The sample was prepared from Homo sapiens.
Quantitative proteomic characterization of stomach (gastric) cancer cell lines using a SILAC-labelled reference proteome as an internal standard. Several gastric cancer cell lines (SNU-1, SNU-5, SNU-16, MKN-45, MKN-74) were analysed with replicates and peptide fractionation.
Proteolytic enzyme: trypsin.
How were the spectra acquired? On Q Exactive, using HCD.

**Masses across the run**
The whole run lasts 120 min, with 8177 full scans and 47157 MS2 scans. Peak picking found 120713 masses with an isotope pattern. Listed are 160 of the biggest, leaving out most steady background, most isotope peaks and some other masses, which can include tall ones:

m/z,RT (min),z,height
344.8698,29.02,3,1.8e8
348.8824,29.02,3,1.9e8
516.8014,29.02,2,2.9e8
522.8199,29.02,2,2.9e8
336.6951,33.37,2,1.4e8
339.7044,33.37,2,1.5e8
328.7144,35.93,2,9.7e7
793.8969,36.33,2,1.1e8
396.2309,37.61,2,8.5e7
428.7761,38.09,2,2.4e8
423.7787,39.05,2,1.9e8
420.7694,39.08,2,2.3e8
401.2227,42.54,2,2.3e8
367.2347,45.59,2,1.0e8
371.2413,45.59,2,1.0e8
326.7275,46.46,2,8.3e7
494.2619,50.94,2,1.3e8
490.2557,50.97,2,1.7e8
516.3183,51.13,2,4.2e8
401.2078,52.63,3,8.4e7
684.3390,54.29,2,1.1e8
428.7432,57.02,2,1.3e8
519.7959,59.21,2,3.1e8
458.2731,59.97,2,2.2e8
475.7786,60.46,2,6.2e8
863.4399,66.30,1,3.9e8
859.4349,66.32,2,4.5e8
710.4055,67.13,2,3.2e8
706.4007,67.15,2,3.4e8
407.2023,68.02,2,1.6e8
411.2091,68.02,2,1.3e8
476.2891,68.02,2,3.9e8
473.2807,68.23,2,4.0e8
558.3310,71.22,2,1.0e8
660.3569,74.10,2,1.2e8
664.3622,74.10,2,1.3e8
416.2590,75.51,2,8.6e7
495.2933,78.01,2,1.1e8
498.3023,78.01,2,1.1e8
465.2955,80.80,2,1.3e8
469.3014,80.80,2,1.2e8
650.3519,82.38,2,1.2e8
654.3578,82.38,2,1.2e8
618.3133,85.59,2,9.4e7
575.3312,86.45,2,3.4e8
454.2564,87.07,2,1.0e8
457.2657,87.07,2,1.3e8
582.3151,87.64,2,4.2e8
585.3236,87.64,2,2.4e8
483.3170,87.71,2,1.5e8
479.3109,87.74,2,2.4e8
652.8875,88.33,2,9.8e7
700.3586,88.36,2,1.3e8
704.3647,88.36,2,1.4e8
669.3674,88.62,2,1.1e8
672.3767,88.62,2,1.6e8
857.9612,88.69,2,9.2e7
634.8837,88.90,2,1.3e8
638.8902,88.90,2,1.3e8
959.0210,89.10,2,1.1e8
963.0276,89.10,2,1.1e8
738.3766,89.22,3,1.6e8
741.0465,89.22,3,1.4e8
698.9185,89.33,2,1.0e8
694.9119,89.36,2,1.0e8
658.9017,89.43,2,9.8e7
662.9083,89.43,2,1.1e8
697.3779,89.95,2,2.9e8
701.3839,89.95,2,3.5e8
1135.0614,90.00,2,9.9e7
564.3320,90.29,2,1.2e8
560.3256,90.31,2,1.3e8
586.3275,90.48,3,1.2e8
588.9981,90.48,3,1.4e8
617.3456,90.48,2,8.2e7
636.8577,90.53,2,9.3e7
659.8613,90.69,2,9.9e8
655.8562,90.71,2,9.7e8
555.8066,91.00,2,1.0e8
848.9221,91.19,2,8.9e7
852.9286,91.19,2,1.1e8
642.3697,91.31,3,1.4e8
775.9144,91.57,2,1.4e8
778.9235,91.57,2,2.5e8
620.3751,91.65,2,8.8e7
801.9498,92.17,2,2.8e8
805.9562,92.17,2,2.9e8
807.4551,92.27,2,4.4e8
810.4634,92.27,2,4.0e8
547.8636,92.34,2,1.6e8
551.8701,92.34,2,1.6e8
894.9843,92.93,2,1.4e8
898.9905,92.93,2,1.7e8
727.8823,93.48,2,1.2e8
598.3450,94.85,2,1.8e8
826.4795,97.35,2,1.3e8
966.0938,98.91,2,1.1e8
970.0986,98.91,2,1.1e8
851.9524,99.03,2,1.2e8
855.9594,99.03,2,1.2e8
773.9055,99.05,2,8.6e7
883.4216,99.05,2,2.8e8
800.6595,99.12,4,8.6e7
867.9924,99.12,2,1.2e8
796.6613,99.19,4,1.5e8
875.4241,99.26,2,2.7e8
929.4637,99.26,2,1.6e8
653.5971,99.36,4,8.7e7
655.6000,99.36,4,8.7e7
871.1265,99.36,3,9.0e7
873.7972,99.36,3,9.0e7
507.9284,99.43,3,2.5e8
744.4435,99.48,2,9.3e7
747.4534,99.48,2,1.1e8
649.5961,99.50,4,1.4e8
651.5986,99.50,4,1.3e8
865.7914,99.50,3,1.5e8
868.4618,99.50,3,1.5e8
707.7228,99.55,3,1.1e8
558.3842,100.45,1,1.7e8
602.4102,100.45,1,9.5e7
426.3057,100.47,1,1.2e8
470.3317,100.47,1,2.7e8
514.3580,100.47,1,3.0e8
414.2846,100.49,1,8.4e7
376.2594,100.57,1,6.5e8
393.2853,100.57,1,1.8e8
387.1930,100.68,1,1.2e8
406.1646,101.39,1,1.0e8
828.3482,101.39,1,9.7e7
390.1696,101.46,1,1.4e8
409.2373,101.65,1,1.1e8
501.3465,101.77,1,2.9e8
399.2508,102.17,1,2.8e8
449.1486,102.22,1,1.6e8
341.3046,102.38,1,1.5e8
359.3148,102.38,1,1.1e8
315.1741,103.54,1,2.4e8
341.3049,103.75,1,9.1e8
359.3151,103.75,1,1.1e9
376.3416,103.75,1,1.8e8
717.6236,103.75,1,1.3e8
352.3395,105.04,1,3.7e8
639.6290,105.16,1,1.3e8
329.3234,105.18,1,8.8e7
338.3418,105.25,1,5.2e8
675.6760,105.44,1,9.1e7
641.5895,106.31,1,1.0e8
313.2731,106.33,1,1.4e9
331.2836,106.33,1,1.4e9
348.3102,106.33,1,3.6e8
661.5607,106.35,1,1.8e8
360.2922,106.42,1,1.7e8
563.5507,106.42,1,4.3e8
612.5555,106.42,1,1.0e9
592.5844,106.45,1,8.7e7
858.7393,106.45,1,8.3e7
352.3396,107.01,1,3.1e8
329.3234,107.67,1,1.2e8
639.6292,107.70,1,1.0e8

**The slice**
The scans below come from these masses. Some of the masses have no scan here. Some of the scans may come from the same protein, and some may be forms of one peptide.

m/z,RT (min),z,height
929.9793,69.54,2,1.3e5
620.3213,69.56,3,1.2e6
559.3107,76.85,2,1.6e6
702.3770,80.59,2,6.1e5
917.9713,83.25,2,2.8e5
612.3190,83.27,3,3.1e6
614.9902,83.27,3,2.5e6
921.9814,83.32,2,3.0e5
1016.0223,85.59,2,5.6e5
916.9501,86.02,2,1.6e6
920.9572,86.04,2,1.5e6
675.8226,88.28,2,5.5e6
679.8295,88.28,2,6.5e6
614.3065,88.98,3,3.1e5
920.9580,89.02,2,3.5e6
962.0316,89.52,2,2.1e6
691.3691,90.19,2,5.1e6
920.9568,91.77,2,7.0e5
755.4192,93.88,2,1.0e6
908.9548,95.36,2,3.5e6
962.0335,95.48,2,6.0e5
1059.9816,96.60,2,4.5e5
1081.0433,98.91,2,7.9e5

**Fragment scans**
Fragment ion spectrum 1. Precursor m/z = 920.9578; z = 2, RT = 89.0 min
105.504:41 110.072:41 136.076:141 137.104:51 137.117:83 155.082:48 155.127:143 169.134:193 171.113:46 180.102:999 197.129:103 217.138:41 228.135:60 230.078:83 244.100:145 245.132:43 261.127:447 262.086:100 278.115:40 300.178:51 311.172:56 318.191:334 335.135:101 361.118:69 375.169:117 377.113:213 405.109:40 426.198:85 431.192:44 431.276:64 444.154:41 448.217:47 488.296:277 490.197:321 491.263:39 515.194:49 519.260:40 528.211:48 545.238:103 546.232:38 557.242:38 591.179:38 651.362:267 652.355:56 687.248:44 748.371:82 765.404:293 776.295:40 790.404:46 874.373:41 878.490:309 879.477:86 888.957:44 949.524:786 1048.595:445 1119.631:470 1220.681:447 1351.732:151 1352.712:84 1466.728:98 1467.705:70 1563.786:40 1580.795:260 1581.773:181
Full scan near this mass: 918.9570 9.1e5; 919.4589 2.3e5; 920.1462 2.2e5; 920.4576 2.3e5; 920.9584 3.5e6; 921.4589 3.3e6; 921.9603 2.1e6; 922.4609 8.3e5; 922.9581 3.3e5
Identified fragments: y1 (155.13); y2 (318.19); y3 (431.28); y4 (488.30); y5 (651.36); y6 (765.40); y7 (878.49); y8 (949.52); y9 (1048.60); y10 (1119.63); y11 (1220.68); y12 (1351.73); y14 (1580.80); b2 (261.13); b3 (375.17); b4 (490.20); y1-H2O (137.12); y2-H2O (300.18); y6-NH3 (748.37); b2-CH4SO (197.13); b3-CH4SO (311.17); b4-CH4SO (426.20); b5-CH4SO (557.24); b7-NH3 (776.30); b8-H2O (874.37); prec-CH4SO 2+ (888.96); internal AV (171.11); internal LN (228.14); internal ND (230.08); internal M[+15.9949]N (262.09); internal NY (278.12); internal NYG (335.14); internal NDM (361.12); internal M[+15.9949]ND (377.11); internal LNYG (448.22); imm. Y (136.08)
Peptide: LM[+15.9949]NDMTAVALNYGIYK[+8.0142] (prob. 0.99)

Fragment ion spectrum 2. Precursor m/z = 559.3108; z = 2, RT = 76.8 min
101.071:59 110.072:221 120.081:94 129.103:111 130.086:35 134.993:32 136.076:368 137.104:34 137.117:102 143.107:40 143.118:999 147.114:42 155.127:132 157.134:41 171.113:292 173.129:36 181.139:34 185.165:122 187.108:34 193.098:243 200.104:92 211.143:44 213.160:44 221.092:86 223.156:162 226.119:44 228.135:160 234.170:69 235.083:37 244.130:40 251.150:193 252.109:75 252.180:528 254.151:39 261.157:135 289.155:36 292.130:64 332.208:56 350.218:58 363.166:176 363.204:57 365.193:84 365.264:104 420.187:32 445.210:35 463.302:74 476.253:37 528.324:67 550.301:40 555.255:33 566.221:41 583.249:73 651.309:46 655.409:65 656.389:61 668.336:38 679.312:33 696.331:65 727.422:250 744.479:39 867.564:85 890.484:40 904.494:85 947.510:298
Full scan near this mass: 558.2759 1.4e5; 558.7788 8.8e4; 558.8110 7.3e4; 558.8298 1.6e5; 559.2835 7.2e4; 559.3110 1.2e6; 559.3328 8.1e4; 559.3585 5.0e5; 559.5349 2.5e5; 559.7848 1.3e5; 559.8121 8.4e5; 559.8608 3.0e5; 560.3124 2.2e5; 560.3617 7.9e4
Identified fragments: y1 (155.13); y2 (252.18); y3 (365.26); y4 (528.32); y5 (656.39); y6 (727.42); y7 (890.48); y8 (947.51); b2 (171.11); b3 (228.14); y1-H2O (137.12); y2-H2O (234.17); a2 (143.12); prec-H2O 2+ (550.30); internal GY-CO (193.10); internal AQ (200.10); internal LP (211.14); internal GY (221.09); internal QY (292.13); internal YAQ (363.17); internal GYAQ (420.19); internal AQYL (476.25); imm. Q (101.07); imm. Y (136.08)
Peptide: GLGYAQYLPK[+8.0142] (prob. 0.99)

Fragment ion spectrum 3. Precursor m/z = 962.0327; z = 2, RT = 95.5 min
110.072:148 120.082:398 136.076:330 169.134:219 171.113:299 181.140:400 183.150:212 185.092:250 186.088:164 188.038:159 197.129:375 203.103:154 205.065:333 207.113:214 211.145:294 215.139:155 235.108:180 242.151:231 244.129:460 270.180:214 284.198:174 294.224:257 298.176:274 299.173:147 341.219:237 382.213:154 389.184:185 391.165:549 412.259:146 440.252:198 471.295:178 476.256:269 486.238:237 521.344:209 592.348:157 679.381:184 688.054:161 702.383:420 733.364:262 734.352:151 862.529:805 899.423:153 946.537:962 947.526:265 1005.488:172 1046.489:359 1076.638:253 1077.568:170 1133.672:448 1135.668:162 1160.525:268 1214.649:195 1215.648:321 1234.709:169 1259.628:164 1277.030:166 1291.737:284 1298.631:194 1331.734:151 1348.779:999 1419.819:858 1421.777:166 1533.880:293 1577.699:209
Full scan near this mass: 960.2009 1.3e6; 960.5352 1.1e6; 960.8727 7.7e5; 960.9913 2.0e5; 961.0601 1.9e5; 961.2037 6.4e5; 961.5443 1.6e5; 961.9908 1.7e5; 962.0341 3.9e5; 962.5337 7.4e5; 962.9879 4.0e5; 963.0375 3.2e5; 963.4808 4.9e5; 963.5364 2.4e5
Identified fragments: y1 (181.14); y2 (294.22); y4 (521.34); y7 (862.53); y10 (1133.67); y11 (1234.71); y12 (1291.74); y13 (1348.78); y14 (1419.82); b3 (244.13); b4 (391.17); y8-NH3 (946.54); y13-NH3 (1331.73); b5-CH4SO (440.25); b5-H2O (486.24); internal AGG (186.09); internal IAG (242.15); internal IAGG (299.17); internal LQV (341.22); internal GM[+15.9949]IA (389.18)
Peptide: SVGM[+15.9949]IAGGTGITPMLQVIR[+6.0201] (prob. 0.99)

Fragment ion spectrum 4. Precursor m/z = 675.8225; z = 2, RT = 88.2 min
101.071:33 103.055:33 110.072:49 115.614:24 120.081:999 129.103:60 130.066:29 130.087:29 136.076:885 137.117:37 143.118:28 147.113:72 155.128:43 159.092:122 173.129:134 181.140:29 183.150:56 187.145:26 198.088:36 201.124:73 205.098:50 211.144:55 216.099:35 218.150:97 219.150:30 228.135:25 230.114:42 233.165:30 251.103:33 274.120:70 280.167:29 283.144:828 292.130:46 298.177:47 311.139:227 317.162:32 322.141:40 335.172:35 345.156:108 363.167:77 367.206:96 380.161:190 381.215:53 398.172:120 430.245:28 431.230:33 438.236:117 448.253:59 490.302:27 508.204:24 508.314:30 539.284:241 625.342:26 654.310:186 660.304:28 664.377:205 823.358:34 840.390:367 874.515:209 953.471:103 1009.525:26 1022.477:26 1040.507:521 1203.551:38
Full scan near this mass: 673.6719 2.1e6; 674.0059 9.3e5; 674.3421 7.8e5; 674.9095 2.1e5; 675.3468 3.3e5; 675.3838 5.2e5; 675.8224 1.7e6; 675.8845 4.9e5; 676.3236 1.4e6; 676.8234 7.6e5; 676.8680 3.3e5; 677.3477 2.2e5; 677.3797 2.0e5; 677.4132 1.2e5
Identified fragments: y1 (147.11); y2 (218.15); y3 (381.22); y4 (438.24); y5 (539.28); y6 (654.31); y7 (840.39); y8 (953.47); y9 (1040.51); b2 (311.14); b3 (398.17); y1-H2O (129.10); y1-NH3 (130.09); y2-NH3 (201.12); y7-NH3 (823.36); b3-H2O (380.16); a2 (283.14); internal YS (251.10); internal GYA (292.13); internal TGY (322.14); imm. F (120.08); imm. Y (136.08); imm. W (159.09)
Peptide: FYSLWDTGYAK (prob. 0.99)

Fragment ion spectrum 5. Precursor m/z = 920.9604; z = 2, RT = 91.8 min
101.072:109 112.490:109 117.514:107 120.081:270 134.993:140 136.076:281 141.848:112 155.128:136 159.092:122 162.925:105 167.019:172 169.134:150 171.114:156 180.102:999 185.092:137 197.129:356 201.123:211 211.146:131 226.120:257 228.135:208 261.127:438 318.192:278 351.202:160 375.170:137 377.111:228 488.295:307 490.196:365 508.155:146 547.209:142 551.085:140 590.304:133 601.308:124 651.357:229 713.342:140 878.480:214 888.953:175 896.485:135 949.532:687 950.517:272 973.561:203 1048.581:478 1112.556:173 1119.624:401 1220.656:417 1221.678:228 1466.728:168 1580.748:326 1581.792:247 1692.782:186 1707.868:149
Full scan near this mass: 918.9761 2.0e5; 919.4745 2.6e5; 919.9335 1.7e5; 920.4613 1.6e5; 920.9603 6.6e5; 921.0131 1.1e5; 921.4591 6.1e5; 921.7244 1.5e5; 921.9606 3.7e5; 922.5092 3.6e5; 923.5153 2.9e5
The same precursor as scan 1, but 3 min later. Shared peaks include scan 1's y2, y4, y5, y7, y8, y9, y10 and y11.
Identified fragments: y1 (155.13); y2 (318.19); y4 (488.30); y5 (651.36); y7 (878.48); y8 (949.53); y9 (1048.58); y10 (1119.62); y11 (1220.66); y13 (1466.73); b2 (261.13); b3 (375.17); b4 (490.20); b2-CH4SO (197.13); prec-CH4SO 2+ (888.95); internal M[+15.9949]ND (377.11); internal M[+15.9949]NDM (508.16); imm. Y (136.08)
Peptide: LM[+15.9949]NDMTAVALNYGIYK[+8.0142] (prob. 0.99)

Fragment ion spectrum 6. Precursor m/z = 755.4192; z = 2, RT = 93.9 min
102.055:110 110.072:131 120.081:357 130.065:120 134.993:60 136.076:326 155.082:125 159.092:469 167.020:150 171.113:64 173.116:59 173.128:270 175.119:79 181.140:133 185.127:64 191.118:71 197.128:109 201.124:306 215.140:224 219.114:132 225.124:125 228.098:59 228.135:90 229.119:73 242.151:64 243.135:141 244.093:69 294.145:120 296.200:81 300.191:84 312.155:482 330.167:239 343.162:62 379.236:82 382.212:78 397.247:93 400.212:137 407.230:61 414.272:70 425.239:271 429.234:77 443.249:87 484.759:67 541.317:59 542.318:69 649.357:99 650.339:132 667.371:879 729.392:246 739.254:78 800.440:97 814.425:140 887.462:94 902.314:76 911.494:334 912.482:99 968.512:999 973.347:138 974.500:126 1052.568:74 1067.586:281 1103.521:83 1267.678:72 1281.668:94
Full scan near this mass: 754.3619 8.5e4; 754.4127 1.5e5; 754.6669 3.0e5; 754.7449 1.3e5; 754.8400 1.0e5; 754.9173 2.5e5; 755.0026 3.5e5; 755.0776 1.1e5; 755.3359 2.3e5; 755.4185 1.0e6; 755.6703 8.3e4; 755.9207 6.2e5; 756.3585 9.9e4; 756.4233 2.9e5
Identified fragments: y3 (400.21); y6 (667.37); y7 (814.43); y8 (911.49); y9 (968.51); y9 2+ (484.76); y10 (1067.59); y12 (1267.68); b2 (243.14); b3 (330.17); b4 (443.25); b5 (542.32); y6-NH3 (650.34); b2-H2O (225.12); b3-H2O (312.16); b4-H2O (425.24); a1 (102.06); a2 (215.14); internal GP (155.08); internal GL (171.11); internal LS-CO (173.13); internal LS (201.12); internal LN (228.14); internal SLV (300.19); internal PGLN (382.21); imm. F (120.08)
Peptide: ELSLVGPFPGLNMK[+8.0142] (prob. 0.99)

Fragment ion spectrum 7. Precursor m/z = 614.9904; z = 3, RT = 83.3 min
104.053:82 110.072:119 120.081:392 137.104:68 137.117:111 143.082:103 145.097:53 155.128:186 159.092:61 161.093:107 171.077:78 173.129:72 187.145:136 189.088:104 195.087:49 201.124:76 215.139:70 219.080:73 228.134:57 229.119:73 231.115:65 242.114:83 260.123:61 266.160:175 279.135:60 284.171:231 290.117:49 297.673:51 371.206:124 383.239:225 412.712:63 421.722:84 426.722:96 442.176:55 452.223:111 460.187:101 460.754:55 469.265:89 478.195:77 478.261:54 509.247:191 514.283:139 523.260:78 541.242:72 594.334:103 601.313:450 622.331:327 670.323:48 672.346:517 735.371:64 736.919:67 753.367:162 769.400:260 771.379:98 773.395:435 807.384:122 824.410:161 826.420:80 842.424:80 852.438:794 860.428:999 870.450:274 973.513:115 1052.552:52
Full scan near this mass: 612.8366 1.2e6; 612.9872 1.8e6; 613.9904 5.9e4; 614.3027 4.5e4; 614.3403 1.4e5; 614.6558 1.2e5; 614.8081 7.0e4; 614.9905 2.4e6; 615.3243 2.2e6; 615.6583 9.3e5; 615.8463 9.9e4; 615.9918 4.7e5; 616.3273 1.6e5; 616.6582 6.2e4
Identified fragments: y1 (155.13); y2 (284.17); y3 (383.24); y4 (514.28); y5 (601.31); y6 (672.35); y7 (773.40); y8 (860.43); y9 (973.51); b4 (452.22); b5 (509.25); b6 (622.33); b7 (769.40); b8 (870.45); y1-H2O (137.12); y2-H2O (266.16); y8-H2O (842.42); b8-H2O (852.44); b8-H2O 2+ (426.72); b10-H2O (1052.55); a6 (594.33); internal ST-CO (161.09); internal ST-H2O (171.08); internal IS-CO (173.13); internal TI-CO (187.15); internal ST (189.09); internal HG (195.09); internal IS (201.12); internal TI (215.14); internal SM (219.08); internal VE (229.12); internal MV (231.12); internal STA-H2O (242.11); internal STA (260.12); internal ASM (290.12); imm. M (104.05); imm. H (110.07); imm. F (120.08)
Peptide: VNTHGIFTISTASMVEK[+8.0142] (prob. 0.99)

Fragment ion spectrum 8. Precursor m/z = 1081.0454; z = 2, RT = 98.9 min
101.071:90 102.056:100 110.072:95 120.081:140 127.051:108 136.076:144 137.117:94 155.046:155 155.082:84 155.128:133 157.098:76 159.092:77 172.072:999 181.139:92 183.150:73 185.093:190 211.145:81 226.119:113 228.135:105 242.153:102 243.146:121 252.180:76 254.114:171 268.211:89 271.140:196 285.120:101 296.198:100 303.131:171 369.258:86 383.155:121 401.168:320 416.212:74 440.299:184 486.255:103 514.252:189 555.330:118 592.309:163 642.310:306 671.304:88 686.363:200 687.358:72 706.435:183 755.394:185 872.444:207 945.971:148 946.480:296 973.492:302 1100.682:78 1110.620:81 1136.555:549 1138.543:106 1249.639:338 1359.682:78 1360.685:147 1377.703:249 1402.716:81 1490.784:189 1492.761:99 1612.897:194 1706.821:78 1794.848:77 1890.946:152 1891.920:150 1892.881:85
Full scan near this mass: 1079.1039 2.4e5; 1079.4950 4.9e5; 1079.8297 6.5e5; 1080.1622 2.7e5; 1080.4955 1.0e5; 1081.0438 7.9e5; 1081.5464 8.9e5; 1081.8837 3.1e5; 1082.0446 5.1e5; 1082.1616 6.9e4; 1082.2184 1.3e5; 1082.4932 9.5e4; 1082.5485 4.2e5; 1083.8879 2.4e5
Identified fragments: y1 (155.13); y2 (268.21); y3 (369.26); y4 (440.30); y5 (555.33); y6 (686.36); y7 (872.44); y8 (973.49); y9 (1136.56); y10 (1249.64); y11 (1377.70); y12 (1490.78); y16 (1890.95); y16 2+ (945.97); b2 (172.07); b3 (271.14); b7 (671.30); y1-H2O (137.12); y11-H2O (1359.68); y11-NH3 (1360.69); b2-NH3 (155.05); b3-NH3 (254.11); a3 (243.15); internal PS-CO (157.10); internal PS (185.09); internal LQ (242.15); internal PSSE (401.17); internal PSSEL (514.25); internal PSSELQ (642.31); imm. Q (101.07); imm. E (102.06); imm. Y (136.08); imm. W (159.09); y16 2+ isotope (946.48)
Peptide: GNVPSSELQIYTWMDATLK[+8.0142] (prob. 0.99)

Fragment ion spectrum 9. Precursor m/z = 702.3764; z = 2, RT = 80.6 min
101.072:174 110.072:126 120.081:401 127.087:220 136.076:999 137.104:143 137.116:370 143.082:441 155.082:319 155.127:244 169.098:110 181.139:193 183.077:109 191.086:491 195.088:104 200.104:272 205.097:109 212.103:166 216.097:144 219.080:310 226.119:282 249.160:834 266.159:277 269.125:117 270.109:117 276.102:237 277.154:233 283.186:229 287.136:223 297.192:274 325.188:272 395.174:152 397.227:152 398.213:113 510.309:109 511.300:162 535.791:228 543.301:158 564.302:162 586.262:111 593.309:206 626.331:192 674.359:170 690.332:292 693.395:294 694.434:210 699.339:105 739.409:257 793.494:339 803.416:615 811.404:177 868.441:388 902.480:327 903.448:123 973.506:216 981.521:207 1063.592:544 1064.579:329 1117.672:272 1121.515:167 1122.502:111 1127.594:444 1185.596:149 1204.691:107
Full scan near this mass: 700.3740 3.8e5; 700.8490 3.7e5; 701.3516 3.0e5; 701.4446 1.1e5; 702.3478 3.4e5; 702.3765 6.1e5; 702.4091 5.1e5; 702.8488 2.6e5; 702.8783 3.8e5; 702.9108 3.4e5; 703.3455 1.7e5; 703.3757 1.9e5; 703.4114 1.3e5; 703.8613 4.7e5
Identified fragments: y1 (181.14); y4 (543.30); y5 (690.33); y6 (803.42); y7 (902.48); y9 2+ (535.79); y10 (1127.59); y10 2+ (564.30); b2 (277.15); y3-H2O (397.23); y3-NH3 (398.21); y5-CH4SO (626.33); y10-CH4SO (1063.59); a2 (249.16); internal GPA (226.12); internal GPAV (325.19); imm. Q (101.07); imm. Y (136.08)
Peptide: YLGPAVLM[+15.9949]QAYR[+6.0201] (prob. 0.99)

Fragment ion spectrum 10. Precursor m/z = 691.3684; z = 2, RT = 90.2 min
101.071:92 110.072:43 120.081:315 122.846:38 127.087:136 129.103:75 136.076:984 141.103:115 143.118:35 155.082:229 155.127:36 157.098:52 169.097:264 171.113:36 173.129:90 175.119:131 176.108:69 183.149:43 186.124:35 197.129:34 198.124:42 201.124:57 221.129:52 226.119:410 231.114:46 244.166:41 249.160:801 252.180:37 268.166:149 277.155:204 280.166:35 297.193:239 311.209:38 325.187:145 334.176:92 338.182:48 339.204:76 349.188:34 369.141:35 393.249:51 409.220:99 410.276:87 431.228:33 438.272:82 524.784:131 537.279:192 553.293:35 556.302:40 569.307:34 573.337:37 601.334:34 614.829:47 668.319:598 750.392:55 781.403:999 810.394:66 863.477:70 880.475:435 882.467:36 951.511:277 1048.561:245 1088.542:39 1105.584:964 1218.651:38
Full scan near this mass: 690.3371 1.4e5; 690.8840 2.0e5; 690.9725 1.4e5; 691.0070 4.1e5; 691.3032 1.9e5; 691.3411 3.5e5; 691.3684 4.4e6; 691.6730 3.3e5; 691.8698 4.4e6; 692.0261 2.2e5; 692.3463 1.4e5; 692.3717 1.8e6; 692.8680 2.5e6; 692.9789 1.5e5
Compared with scan 9, this peptide measures about 22.02 Da lighter. Shared peaks include that scan's b2. Shifted by that mass, divided by the ion's charge: scan 9's y5 to 668.32, y6 to 781.40, y7 to 880.48, y9 2+ to 524.78, y10 to 1105.58.
Identified fragments: y1 (175.12); y2 (338.18); y3 (409.22); y4 (537.28); y5 (668.32); y6 (781.40); y7 (880.48); y8 (951.51); y9 (1048.56); y9 2+ (524.78); y10 (1105.58); y10 2+ (553.29); b2 (277.16); b3 (334.18); b4 (431.23); b6 (601.33); a2 (249.16); a6 (573.34); internal GP-CO (127.09); internal PA-CO (141.10); internal LG-CO (143.12); internal GP (155.08); internal PA (169.10); internal LG (171.11); internal GPA (226.12); internal LGP (268.17); internal GPAV (325.19); internal LGPA (339.20); imm. Q (101.07); imm. Y (136.08)
Peptide: YLGPAVLMQAYR (prob. 0.99)

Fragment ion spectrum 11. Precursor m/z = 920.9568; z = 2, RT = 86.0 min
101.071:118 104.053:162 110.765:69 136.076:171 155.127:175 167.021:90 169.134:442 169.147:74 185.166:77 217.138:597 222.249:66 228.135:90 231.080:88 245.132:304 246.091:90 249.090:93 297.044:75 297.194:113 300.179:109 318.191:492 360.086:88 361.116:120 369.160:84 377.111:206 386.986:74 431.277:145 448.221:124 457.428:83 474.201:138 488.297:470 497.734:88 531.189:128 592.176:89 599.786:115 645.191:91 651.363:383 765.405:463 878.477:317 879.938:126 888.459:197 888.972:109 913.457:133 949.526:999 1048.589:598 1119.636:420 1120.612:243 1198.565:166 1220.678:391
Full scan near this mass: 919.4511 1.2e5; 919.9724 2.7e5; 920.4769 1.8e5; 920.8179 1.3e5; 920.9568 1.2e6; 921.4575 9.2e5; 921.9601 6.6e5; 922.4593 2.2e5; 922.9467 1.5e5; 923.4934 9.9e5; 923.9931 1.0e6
Same precursor as scan 1, but 3 min earlier. A modification may sit on another residue here, which would move the fragments between the two sites. The peaks in common include that scan's y4, y5, y6, y7, y8, y9, y10 and y11.
Identified fragments: y1 (155.13); y2 (318.19); y3 (431.28); y4 (488.30); y5 (651.36); y6 (765.41); y7 (878.48); y8 (949.53); y9 (1048.59); y10 (1119.64); y11 (1220.68); b2 (245.13); b4 (474.20); y2-H2O (300.18); a2 (217.14); internal LN (228.14); internal M[+15.9949]T-H2O (231.08); internal MN (246.09); internal M[+15.9949]T (249.09); internal MND (361.12); internal NDM[+15.9949] (377.11); internal LNYG (448.22); imm. M (104.05); imm. Y (136.08)
Peptide: LMNDM[+15.9949]TAVALNYGIYK[+8.0142] (prob. 0.99)

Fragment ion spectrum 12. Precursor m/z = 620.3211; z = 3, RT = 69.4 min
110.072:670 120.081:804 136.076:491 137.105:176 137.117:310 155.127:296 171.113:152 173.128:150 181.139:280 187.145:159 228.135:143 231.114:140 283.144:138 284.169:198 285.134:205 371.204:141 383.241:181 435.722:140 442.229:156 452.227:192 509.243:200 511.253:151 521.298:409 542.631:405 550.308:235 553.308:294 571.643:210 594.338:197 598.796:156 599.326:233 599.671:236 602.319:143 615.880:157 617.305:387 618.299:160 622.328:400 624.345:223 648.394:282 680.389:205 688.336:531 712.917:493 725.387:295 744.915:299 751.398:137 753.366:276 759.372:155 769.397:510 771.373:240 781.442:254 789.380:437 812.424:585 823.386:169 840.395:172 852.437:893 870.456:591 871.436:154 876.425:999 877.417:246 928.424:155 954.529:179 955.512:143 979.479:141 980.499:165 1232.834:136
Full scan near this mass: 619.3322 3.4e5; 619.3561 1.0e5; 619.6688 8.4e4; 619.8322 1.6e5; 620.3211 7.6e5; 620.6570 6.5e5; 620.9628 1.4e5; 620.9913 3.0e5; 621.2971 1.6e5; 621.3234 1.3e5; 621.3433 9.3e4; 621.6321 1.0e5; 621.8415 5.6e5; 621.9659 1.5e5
Compared with scan 7, the neutral mass is about 15.99 Da heavier. Recurring here: scan 7's b4, b5, b6, b7, b8, y1, y2 and y3. Shifted by that mass: scan 7's y5 to 617.31, y6 to 688.34, y7 to 789.38, y8 to 876.43.
Identified fragments: y1 (155.13); y2 (284.17); y3 (383.24); y5 (617.31); y6 (688.34); y7 (789.38); y8 (876.43); b4 (452.23); b5 (509.24); b6 (622.33); b7 (769.40); b8 (870.46); b8 2+ (435.72); y1-H2O (137.12); y5-CH4SO (553.31); y6-CH4SO (624.35); y7-CH4SO (725.39); y7-H2O (771.37); y8-CH4SO (812.42); y16-H2O 2+ (871.44); b7-H2O (751.40); b8-H2O (852.44); a6 (594.34); internal GI (171.11); imm. H (110.07); imm. F (120.08)
Peptide: VNTHGIFTISTASM[+15.9949]VEK[+8.0142] (prob. 0.99)

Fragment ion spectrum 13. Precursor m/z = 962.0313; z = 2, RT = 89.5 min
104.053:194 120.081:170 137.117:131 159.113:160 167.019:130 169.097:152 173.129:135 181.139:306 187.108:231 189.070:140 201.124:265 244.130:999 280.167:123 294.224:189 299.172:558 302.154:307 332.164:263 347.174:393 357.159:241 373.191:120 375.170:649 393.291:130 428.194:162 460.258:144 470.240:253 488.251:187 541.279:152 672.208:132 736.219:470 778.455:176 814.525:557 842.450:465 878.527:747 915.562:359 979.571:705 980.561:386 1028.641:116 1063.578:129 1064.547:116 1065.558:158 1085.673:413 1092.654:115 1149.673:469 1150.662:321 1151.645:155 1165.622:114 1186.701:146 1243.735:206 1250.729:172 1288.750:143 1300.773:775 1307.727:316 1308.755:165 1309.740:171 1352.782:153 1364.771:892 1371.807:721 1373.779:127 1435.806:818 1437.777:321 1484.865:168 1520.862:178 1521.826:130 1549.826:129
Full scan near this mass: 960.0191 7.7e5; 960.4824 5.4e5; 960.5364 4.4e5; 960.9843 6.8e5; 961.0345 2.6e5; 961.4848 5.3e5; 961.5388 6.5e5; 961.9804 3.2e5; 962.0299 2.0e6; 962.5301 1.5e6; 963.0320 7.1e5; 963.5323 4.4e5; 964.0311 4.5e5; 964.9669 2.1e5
Same precursor as scan 3, but 6 min earlier. A modification may sit on another residue here, which would move the fragments between the two sites. The peaks in common include scan 3's b3, y1 and y2.
Identified fragments: y1 (181.14); y2 (294.22); y3 (393.29); y7 (878.53); y8 (979.57); y9 (1092.65); y10 (1149.67); y11 (1250.73); y13 (1364.77); y14 (1435.81); b2 (187.11); b3 (244.13); b4 (375.17); b5 (488.25); y7-CH4SO (814.53); y10-CH4SO (1085.67); y13-CH4SO (1300.77); y14-CH4SO (1371.81); b2-H2O (169.10); b4-H2O (357.16); b5-H2O (470.24); b6-H2O (541.28); a2 (159.11); a4 (347.17); a5 (460.26); internal GM (189.07); internal IAGG (299.17); internal GMI (302.15); internal GMIA (373.19); imm. M (104.05)
Peptide: SVGMIAGGTGITPM[+15.9949]LQVIR[+6.0201] (prob. 0.99)

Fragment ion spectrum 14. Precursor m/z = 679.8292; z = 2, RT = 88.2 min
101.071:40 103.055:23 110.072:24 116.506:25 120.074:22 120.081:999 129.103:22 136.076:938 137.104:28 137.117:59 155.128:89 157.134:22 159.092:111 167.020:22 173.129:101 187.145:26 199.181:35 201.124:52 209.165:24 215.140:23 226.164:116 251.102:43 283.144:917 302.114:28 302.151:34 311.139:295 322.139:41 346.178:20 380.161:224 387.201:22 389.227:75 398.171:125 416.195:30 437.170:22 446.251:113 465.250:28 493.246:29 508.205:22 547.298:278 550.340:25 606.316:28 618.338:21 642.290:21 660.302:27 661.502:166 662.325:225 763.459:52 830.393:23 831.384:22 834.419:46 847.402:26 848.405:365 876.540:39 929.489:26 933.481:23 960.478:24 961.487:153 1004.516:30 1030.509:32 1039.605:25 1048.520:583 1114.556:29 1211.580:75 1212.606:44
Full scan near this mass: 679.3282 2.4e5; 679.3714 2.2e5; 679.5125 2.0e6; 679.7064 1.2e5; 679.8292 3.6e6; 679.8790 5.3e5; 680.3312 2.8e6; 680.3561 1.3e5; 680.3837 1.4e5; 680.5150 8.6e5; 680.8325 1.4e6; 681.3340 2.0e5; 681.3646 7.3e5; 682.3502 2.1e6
Compared with scan 4, the neutral mass is about 8.01 Da heavier. Recurring here: that scan's b2 and b3. Moved by the same mass: that scan's y1 to 155.13, y2 to 226.16, y3 to 389.23, y4 to 446.25, y5 to 547.30.
Identified fragments: y1 (155.13); y2 (226.16); y3 (389.23); y4 (446.25); y5 (547.30); y6 (662.33); y7 (848.41); y8 (961.49); y9 (1048.52); y10 (1211.58); b2 (311.14); b3 (398.17); y1-H2O (137.12); y7-H2O (830.39); y7-NH3 (831.38); y7-NH3 2+ (416.20); y9-H2O (1030.51); b3-H2O (380.16); b4-H2O (493.25); a2 (283.14); internal SL-CO (173.13); internal SL (201.12); internal YS (251.10); internal WD (302.11); internal TGY (322.14); internal SLW (387.20); internal DTGY (437.17); imm. F (120.08); imm. Y (136.08); imm. W (159.09)
Peptide: FYSLWDTGYAK[+8.0142] (prob. 0.99)

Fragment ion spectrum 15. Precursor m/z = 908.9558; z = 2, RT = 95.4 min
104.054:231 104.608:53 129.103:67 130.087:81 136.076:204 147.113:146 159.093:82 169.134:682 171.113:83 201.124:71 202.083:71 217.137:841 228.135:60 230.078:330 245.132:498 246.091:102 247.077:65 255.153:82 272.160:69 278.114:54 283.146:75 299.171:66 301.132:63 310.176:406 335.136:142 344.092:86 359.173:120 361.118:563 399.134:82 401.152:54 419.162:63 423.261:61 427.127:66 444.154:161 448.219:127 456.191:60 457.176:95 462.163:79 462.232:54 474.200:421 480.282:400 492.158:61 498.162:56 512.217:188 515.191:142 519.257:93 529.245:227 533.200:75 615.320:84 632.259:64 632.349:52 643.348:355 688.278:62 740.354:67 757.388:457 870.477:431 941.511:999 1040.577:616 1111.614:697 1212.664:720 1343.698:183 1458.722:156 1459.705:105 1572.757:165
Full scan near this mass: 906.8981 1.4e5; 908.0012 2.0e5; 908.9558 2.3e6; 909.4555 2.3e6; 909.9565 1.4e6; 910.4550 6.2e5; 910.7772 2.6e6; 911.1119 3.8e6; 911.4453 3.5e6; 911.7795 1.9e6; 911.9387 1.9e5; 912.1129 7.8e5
Identified fragments: y1 (147.11); y2 (310.18); y3 (423.26); y4 (480.28); y5 (643.35); y6 (757.39); y7 (870.48); y8 (941.51); y9 (1040.58); y10 (1111.61); y11 (1212.66); y12 (1343.70); y13 (1458.72); b2 (245.13); b3 (359.17); b4 (474.20); y1-H2O (129.10); y1-NH3 (130.09); y6-NH3 (740.35); b4-H2O (456.19); b4-NH3 (457.18); b6-H2O (688.28); a2 (217.14); internal AV (171.11); internal ND-CO (202.08); internal LN (228.14); internal ND (230.08); internal MN (246.09); internal DM (247.08); internal TAV (272.16); internal NY (278.11); internal ALN (299.17); internal NYG (335.14); internal MND (361.12); internal DMTA (419.16); internal LNYG (448.22); internal NDMT (462.16); internal ALNY (462.23); internal MNDM (492.16); imm. M (104.05); imm. Y (136.08)
Peptide: LMNDMTAVALNYGIYK (prob. 0.99)

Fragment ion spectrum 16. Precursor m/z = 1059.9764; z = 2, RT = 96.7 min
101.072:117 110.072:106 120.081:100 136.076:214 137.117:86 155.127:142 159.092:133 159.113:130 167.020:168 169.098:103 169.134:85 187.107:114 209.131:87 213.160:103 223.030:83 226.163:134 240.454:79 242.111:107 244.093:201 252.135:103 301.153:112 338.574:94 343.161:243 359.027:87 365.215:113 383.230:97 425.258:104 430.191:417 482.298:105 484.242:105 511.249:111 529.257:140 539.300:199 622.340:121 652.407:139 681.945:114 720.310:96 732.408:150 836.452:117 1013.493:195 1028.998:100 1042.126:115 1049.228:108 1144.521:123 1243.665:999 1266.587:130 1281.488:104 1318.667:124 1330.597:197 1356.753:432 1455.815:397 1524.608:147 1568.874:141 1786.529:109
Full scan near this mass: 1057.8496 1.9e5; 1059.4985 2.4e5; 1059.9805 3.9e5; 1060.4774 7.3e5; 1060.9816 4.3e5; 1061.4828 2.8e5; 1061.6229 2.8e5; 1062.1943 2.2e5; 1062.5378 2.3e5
Identified fragments: y1 (155.13); y2 (226.16); y4 (425.26); y5 (539.30); y9 (1013.49); y10 (1144.52); y11 (1330.60); b2 (187.11); b3 (301.15); b4 (430.19); b5 (529.26); y1-H2O (137.12); y6-CH4SO (622.34); b2-H2O (169.10); b5-H2O (511.25); a2 (159.11); internal VNE (343.16); imm. Q (101.07); imm. W (159.09)
Peptide: SVNEVMEWMNNVM[+15.9949]NAQAK[+8.0142] (prob. 0.95)

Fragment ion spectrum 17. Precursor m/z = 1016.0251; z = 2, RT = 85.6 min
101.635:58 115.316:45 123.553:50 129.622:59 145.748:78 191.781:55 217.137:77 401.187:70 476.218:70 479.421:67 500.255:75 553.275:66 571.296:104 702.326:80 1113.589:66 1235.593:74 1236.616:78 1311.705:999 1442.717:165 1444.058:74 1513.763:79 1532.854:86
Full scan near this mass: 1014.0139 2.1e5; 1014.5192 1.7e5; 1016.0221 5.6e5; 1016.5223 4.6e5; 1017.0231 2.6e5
Identified fragments: y10 (1113.59); y12 (1311.71); y13 (1442.72); y14 (1513.76); b5-H2O (500.26); b6-H2O (571.30); b7-H2O (702.33); a2 (217.14); internal TAMP (401.19)
Peptide: MLTATAMPTVATSVQSPYR[+6.0201] (prob. 0.60); alternatively another sequence or form (prob. 0.40)

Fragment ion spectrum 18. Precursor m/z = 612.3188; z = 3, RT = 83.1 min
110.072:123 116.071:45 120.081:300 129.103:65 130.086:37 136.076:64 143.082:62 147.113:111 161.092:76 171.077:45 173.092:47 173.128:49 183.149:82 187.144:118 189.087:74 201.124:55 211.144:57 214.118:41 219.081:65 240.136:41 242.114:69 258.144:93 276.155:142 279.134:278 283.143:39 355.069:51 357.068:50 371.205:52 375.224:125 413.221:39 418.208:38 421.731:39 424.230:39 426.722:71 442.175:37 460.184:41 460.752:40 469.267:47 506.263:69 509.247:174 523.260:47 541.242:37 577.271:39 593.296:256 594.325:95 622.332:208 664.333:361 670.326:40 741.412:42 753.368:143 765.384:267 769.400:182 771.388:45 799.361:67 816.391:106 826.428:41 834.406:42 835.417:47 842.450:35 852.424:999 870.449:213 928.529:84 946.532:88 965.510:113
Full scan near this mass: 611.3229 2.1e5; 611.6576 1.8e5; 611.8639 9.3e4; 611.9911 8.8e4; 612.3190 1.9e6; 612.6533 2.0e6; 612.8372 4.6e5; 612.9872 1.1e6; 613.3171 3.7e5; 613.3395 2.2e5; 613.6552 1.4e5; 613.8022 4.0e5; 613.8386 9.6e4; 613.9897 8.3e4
Compared with scan 7, the neutral mass is about 8.01 Da lighter. The peaks in common include that scan's b5, b6, b7 and b8. Moved by the same mass: that scan's y1 to 147.11, y2 to 276.16, y3 to 375.22, y4 to 506.26, y5 to 593.30.
Identified fragments: y1 (147.11); y2 (276.16); y3 (375.22); y4 (506.26); y5 (593.30); y6 (664.33); y7 (765.38); y8 (852.42); b2 (214.12); b5 (509.25); b6 (622.33); b7 (769.40); b8 (870.45); y1-H2O (129.10); y1-NH3 (130.09); y2-H2O (258.14); y8-H2O (834.41); b8-H2O 2+ (426.72); b15-H2O 2+ (771.39); a8 (842.45); internal ST-CO (161.09); internal ST-H2O (171.08); internal TA (173.09); internal IS-CO (173.13); internal ST (189.09); internal IS (201.12); internal SM (219.08); imm. H (110.07); imm. F (120.08)
Peptide: VNTHGIFTISTASMVEK (prob. 0.99)

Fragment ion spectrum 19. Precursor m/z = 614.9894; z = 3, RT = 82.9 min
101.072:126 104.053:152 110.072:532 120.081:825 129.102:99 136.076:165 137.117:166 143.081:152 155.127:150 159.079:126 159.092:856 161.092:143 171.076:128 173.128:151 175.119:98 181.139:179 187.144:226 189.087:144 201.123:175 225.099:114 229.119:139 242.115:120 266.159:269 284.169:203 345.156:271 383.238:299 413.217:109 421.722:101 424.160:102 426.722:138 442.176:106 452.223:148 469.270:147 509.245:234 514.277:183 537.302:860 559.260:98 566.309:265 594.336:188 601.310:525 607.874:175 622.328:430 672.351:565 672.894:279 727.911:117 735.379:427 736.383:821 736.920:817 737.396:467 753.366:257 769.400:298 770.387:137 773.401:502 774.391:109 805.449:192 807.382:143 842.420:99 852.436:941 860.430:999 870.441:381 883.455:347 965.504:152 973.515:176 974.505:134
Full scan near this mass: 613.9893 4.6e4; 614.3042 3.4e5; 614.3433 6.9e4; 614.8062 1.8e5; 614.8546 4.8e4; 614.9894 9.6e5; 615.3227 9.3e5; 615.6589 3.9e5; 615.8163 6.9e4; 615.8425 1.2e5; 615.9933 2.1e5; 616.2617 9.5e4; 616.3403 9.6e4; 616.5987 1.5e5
Same precursor as scan 7 and at about the same time. Shared peaks include scan 7's y2, y3, y4, y5, y6, y7, y8 and y9.
Identified fragments: y1 (155.13); y2 (284.17); y3 (383.24); y4 (514.28); y5 (601.31); y6 (672.35); y7 (773.40); y8 (860.43); y9 (973.52); b4 (452.22); b5 (509.25); b6 (622.33); b7 (769.40); b8 (870.44); y1-H2O (137.12); y2-H2O (266.16); y8-H2O (842.42); b8-H2O (852.44); b8-H2O 2+ (426.72); b9-H2O (965.50); a6 (594.34); internal ST-CO (161.09); internal ST-H2O (171.08); internal IS-CO (173.13); internal ST (189.09); internal IS (201.12); internal VE (229.12); imm. M (104.05); imm. H (110.07); imm. F (120.08)
Peptide: VNTHGIFTISTASMVEK[+8.0142] (prob. 0.99)

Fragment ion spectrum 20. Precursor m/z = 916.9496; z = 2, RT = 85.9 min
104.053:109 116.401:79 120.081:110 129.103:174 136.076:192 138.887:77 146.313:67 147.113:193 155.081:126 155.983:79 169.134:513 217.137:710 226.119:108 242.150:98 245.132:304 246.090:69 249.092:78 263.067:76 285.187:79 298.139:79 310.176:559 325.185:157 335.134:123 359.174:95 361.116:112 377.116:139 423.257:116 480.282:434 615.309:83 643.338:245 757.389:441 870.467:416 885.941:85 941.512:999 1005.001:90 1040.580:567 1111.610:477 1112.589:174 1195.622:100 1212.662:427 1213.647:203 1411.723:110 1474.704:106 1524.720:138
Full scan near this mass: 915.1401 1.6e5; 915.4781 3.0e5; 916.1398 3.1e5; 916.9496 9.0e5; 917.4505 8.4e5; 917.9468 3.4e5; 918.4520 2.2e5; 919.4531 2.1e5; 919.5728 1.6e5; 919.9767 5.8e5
Against scan 11, this peptide measures about 8.01 Da lighter. The peaks in common include scan 11's b2. Shifted by that mass: that scan's y1 to 147.11, y2 to 310.18, y3 to 423.26, y4 to 480.28, y5 to 643.34.
Identified fragments: y1 (147.11); y2 (310.18); y3 (423.26); y4 (480.28); y5 (643.34); y6 (757.39); y7 (870.47); y8 (941.51); y9 (1040.58); y10 (1111.61); y11 (1212.66); b2 (245.13); b3 (359.17); y1-H2O (129.10); y11-NH3 (1195.62); a2 (217.14); internal AVA (242.15); internal MN (246.09); internal M[+15.9949]T (249.09); internal NYG (335.13); internal MND (361.12); internal NDM[+15.9949] (377.12); imm. M (104.05); imm. Y (136.08)
Peptide: LMNDM[+15.9949]TAVALNYGIYK (prob. 0.99)

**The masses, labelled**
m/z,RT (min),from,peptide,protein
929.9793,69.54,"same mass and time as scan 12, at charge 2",VNTHGIFTISTASM[+15.9949]VEK[+8.0142],HSPH1
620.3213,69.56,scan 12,VNTHGIFTISTASM[+15.9949]VEK[+8.0142],HSPH1
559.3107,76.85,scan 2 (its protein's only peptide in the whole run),GLGYAQYLPK[+8.0142],AFG3L2 (rests on one peptide)
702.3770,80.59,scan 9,YLGPAVLM[+15.9949]QAYR[+6.0201],SDHB
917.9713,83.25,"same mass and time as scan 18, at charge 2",VNTHGIFTISTASMVEK,HSPH1
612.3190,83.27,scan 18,VNTHGIFTISTASMVEK,HSPH1
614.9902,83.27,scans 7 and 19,VNTHGIFTISTASMVEK[+8.0142],HSPH1
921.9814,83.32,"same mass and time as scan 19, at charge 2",VNTHGIFTISTASMVEK[+8.0142],HSPH1
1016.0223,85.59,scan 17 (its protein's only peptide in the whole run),MLTATAMPTVATSVQSPYR[+6.0201] (uncertain),"USP24, if the peptide is right (rests on one peptide)"
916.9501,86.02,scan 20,LMNDM[+15.9949]TAVALNYGIYK,HSPH1
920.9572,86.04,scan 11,LMNDM[+15.9949]TAVALNYGIYK[+8.0142],HSPH1
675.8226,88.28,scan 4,FYSLWDTGYAK,STT3B
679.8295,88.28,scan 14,FYSLWDTGYAK[+8.0142],STT3B
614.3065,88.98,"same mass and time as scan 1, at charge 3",LM[+15.9949]NDMTAVALNYGIYK[+8.0142],HSPH1
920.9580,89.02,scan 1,LM[+15.9949]NDMTAVALNYGIYK[+8.0142],HSPH1
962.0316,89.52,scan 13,SVGMIAGGTGITPM[+15.9949]LQVIR[+6.0201],CYB5R3
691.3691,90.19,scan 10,YLGPAVLMQAYR,SDHB
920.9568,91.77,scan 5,LM[+15.9949]NDMTAVALNYGIYK[+8.0142],HSPH1
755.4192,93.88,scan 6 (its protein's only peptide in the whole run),ELSLVGPFPGLNMK[+8.0142],CPVL (rests on one peptide)
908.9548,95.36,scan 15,LMNDMTAVALNYGIYK,HSPH1
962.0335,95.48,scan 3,SVGM[+15.9949]IAGGTGITPMLQVIR[+6.0201],CYB5R3
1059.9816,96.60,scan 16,SVNEVMEWMNNVM[+15.9949]NAQAK[+8.0142],HSPH1
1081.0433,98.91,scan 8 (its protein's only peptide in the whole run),GNVPSSELQIYTWMDATLK[+8.0142],SAP18 (rests on one peptide)

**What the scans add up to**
- Scans 1, 5, 7, 11, 12, 15, 16, 18, 19 and 20: 3 peptides of Heat shock protein 105 kDa (HSPH1, Q92598). These scans cover residues 170-185, 484-500 and 754-771 of its 858 residues.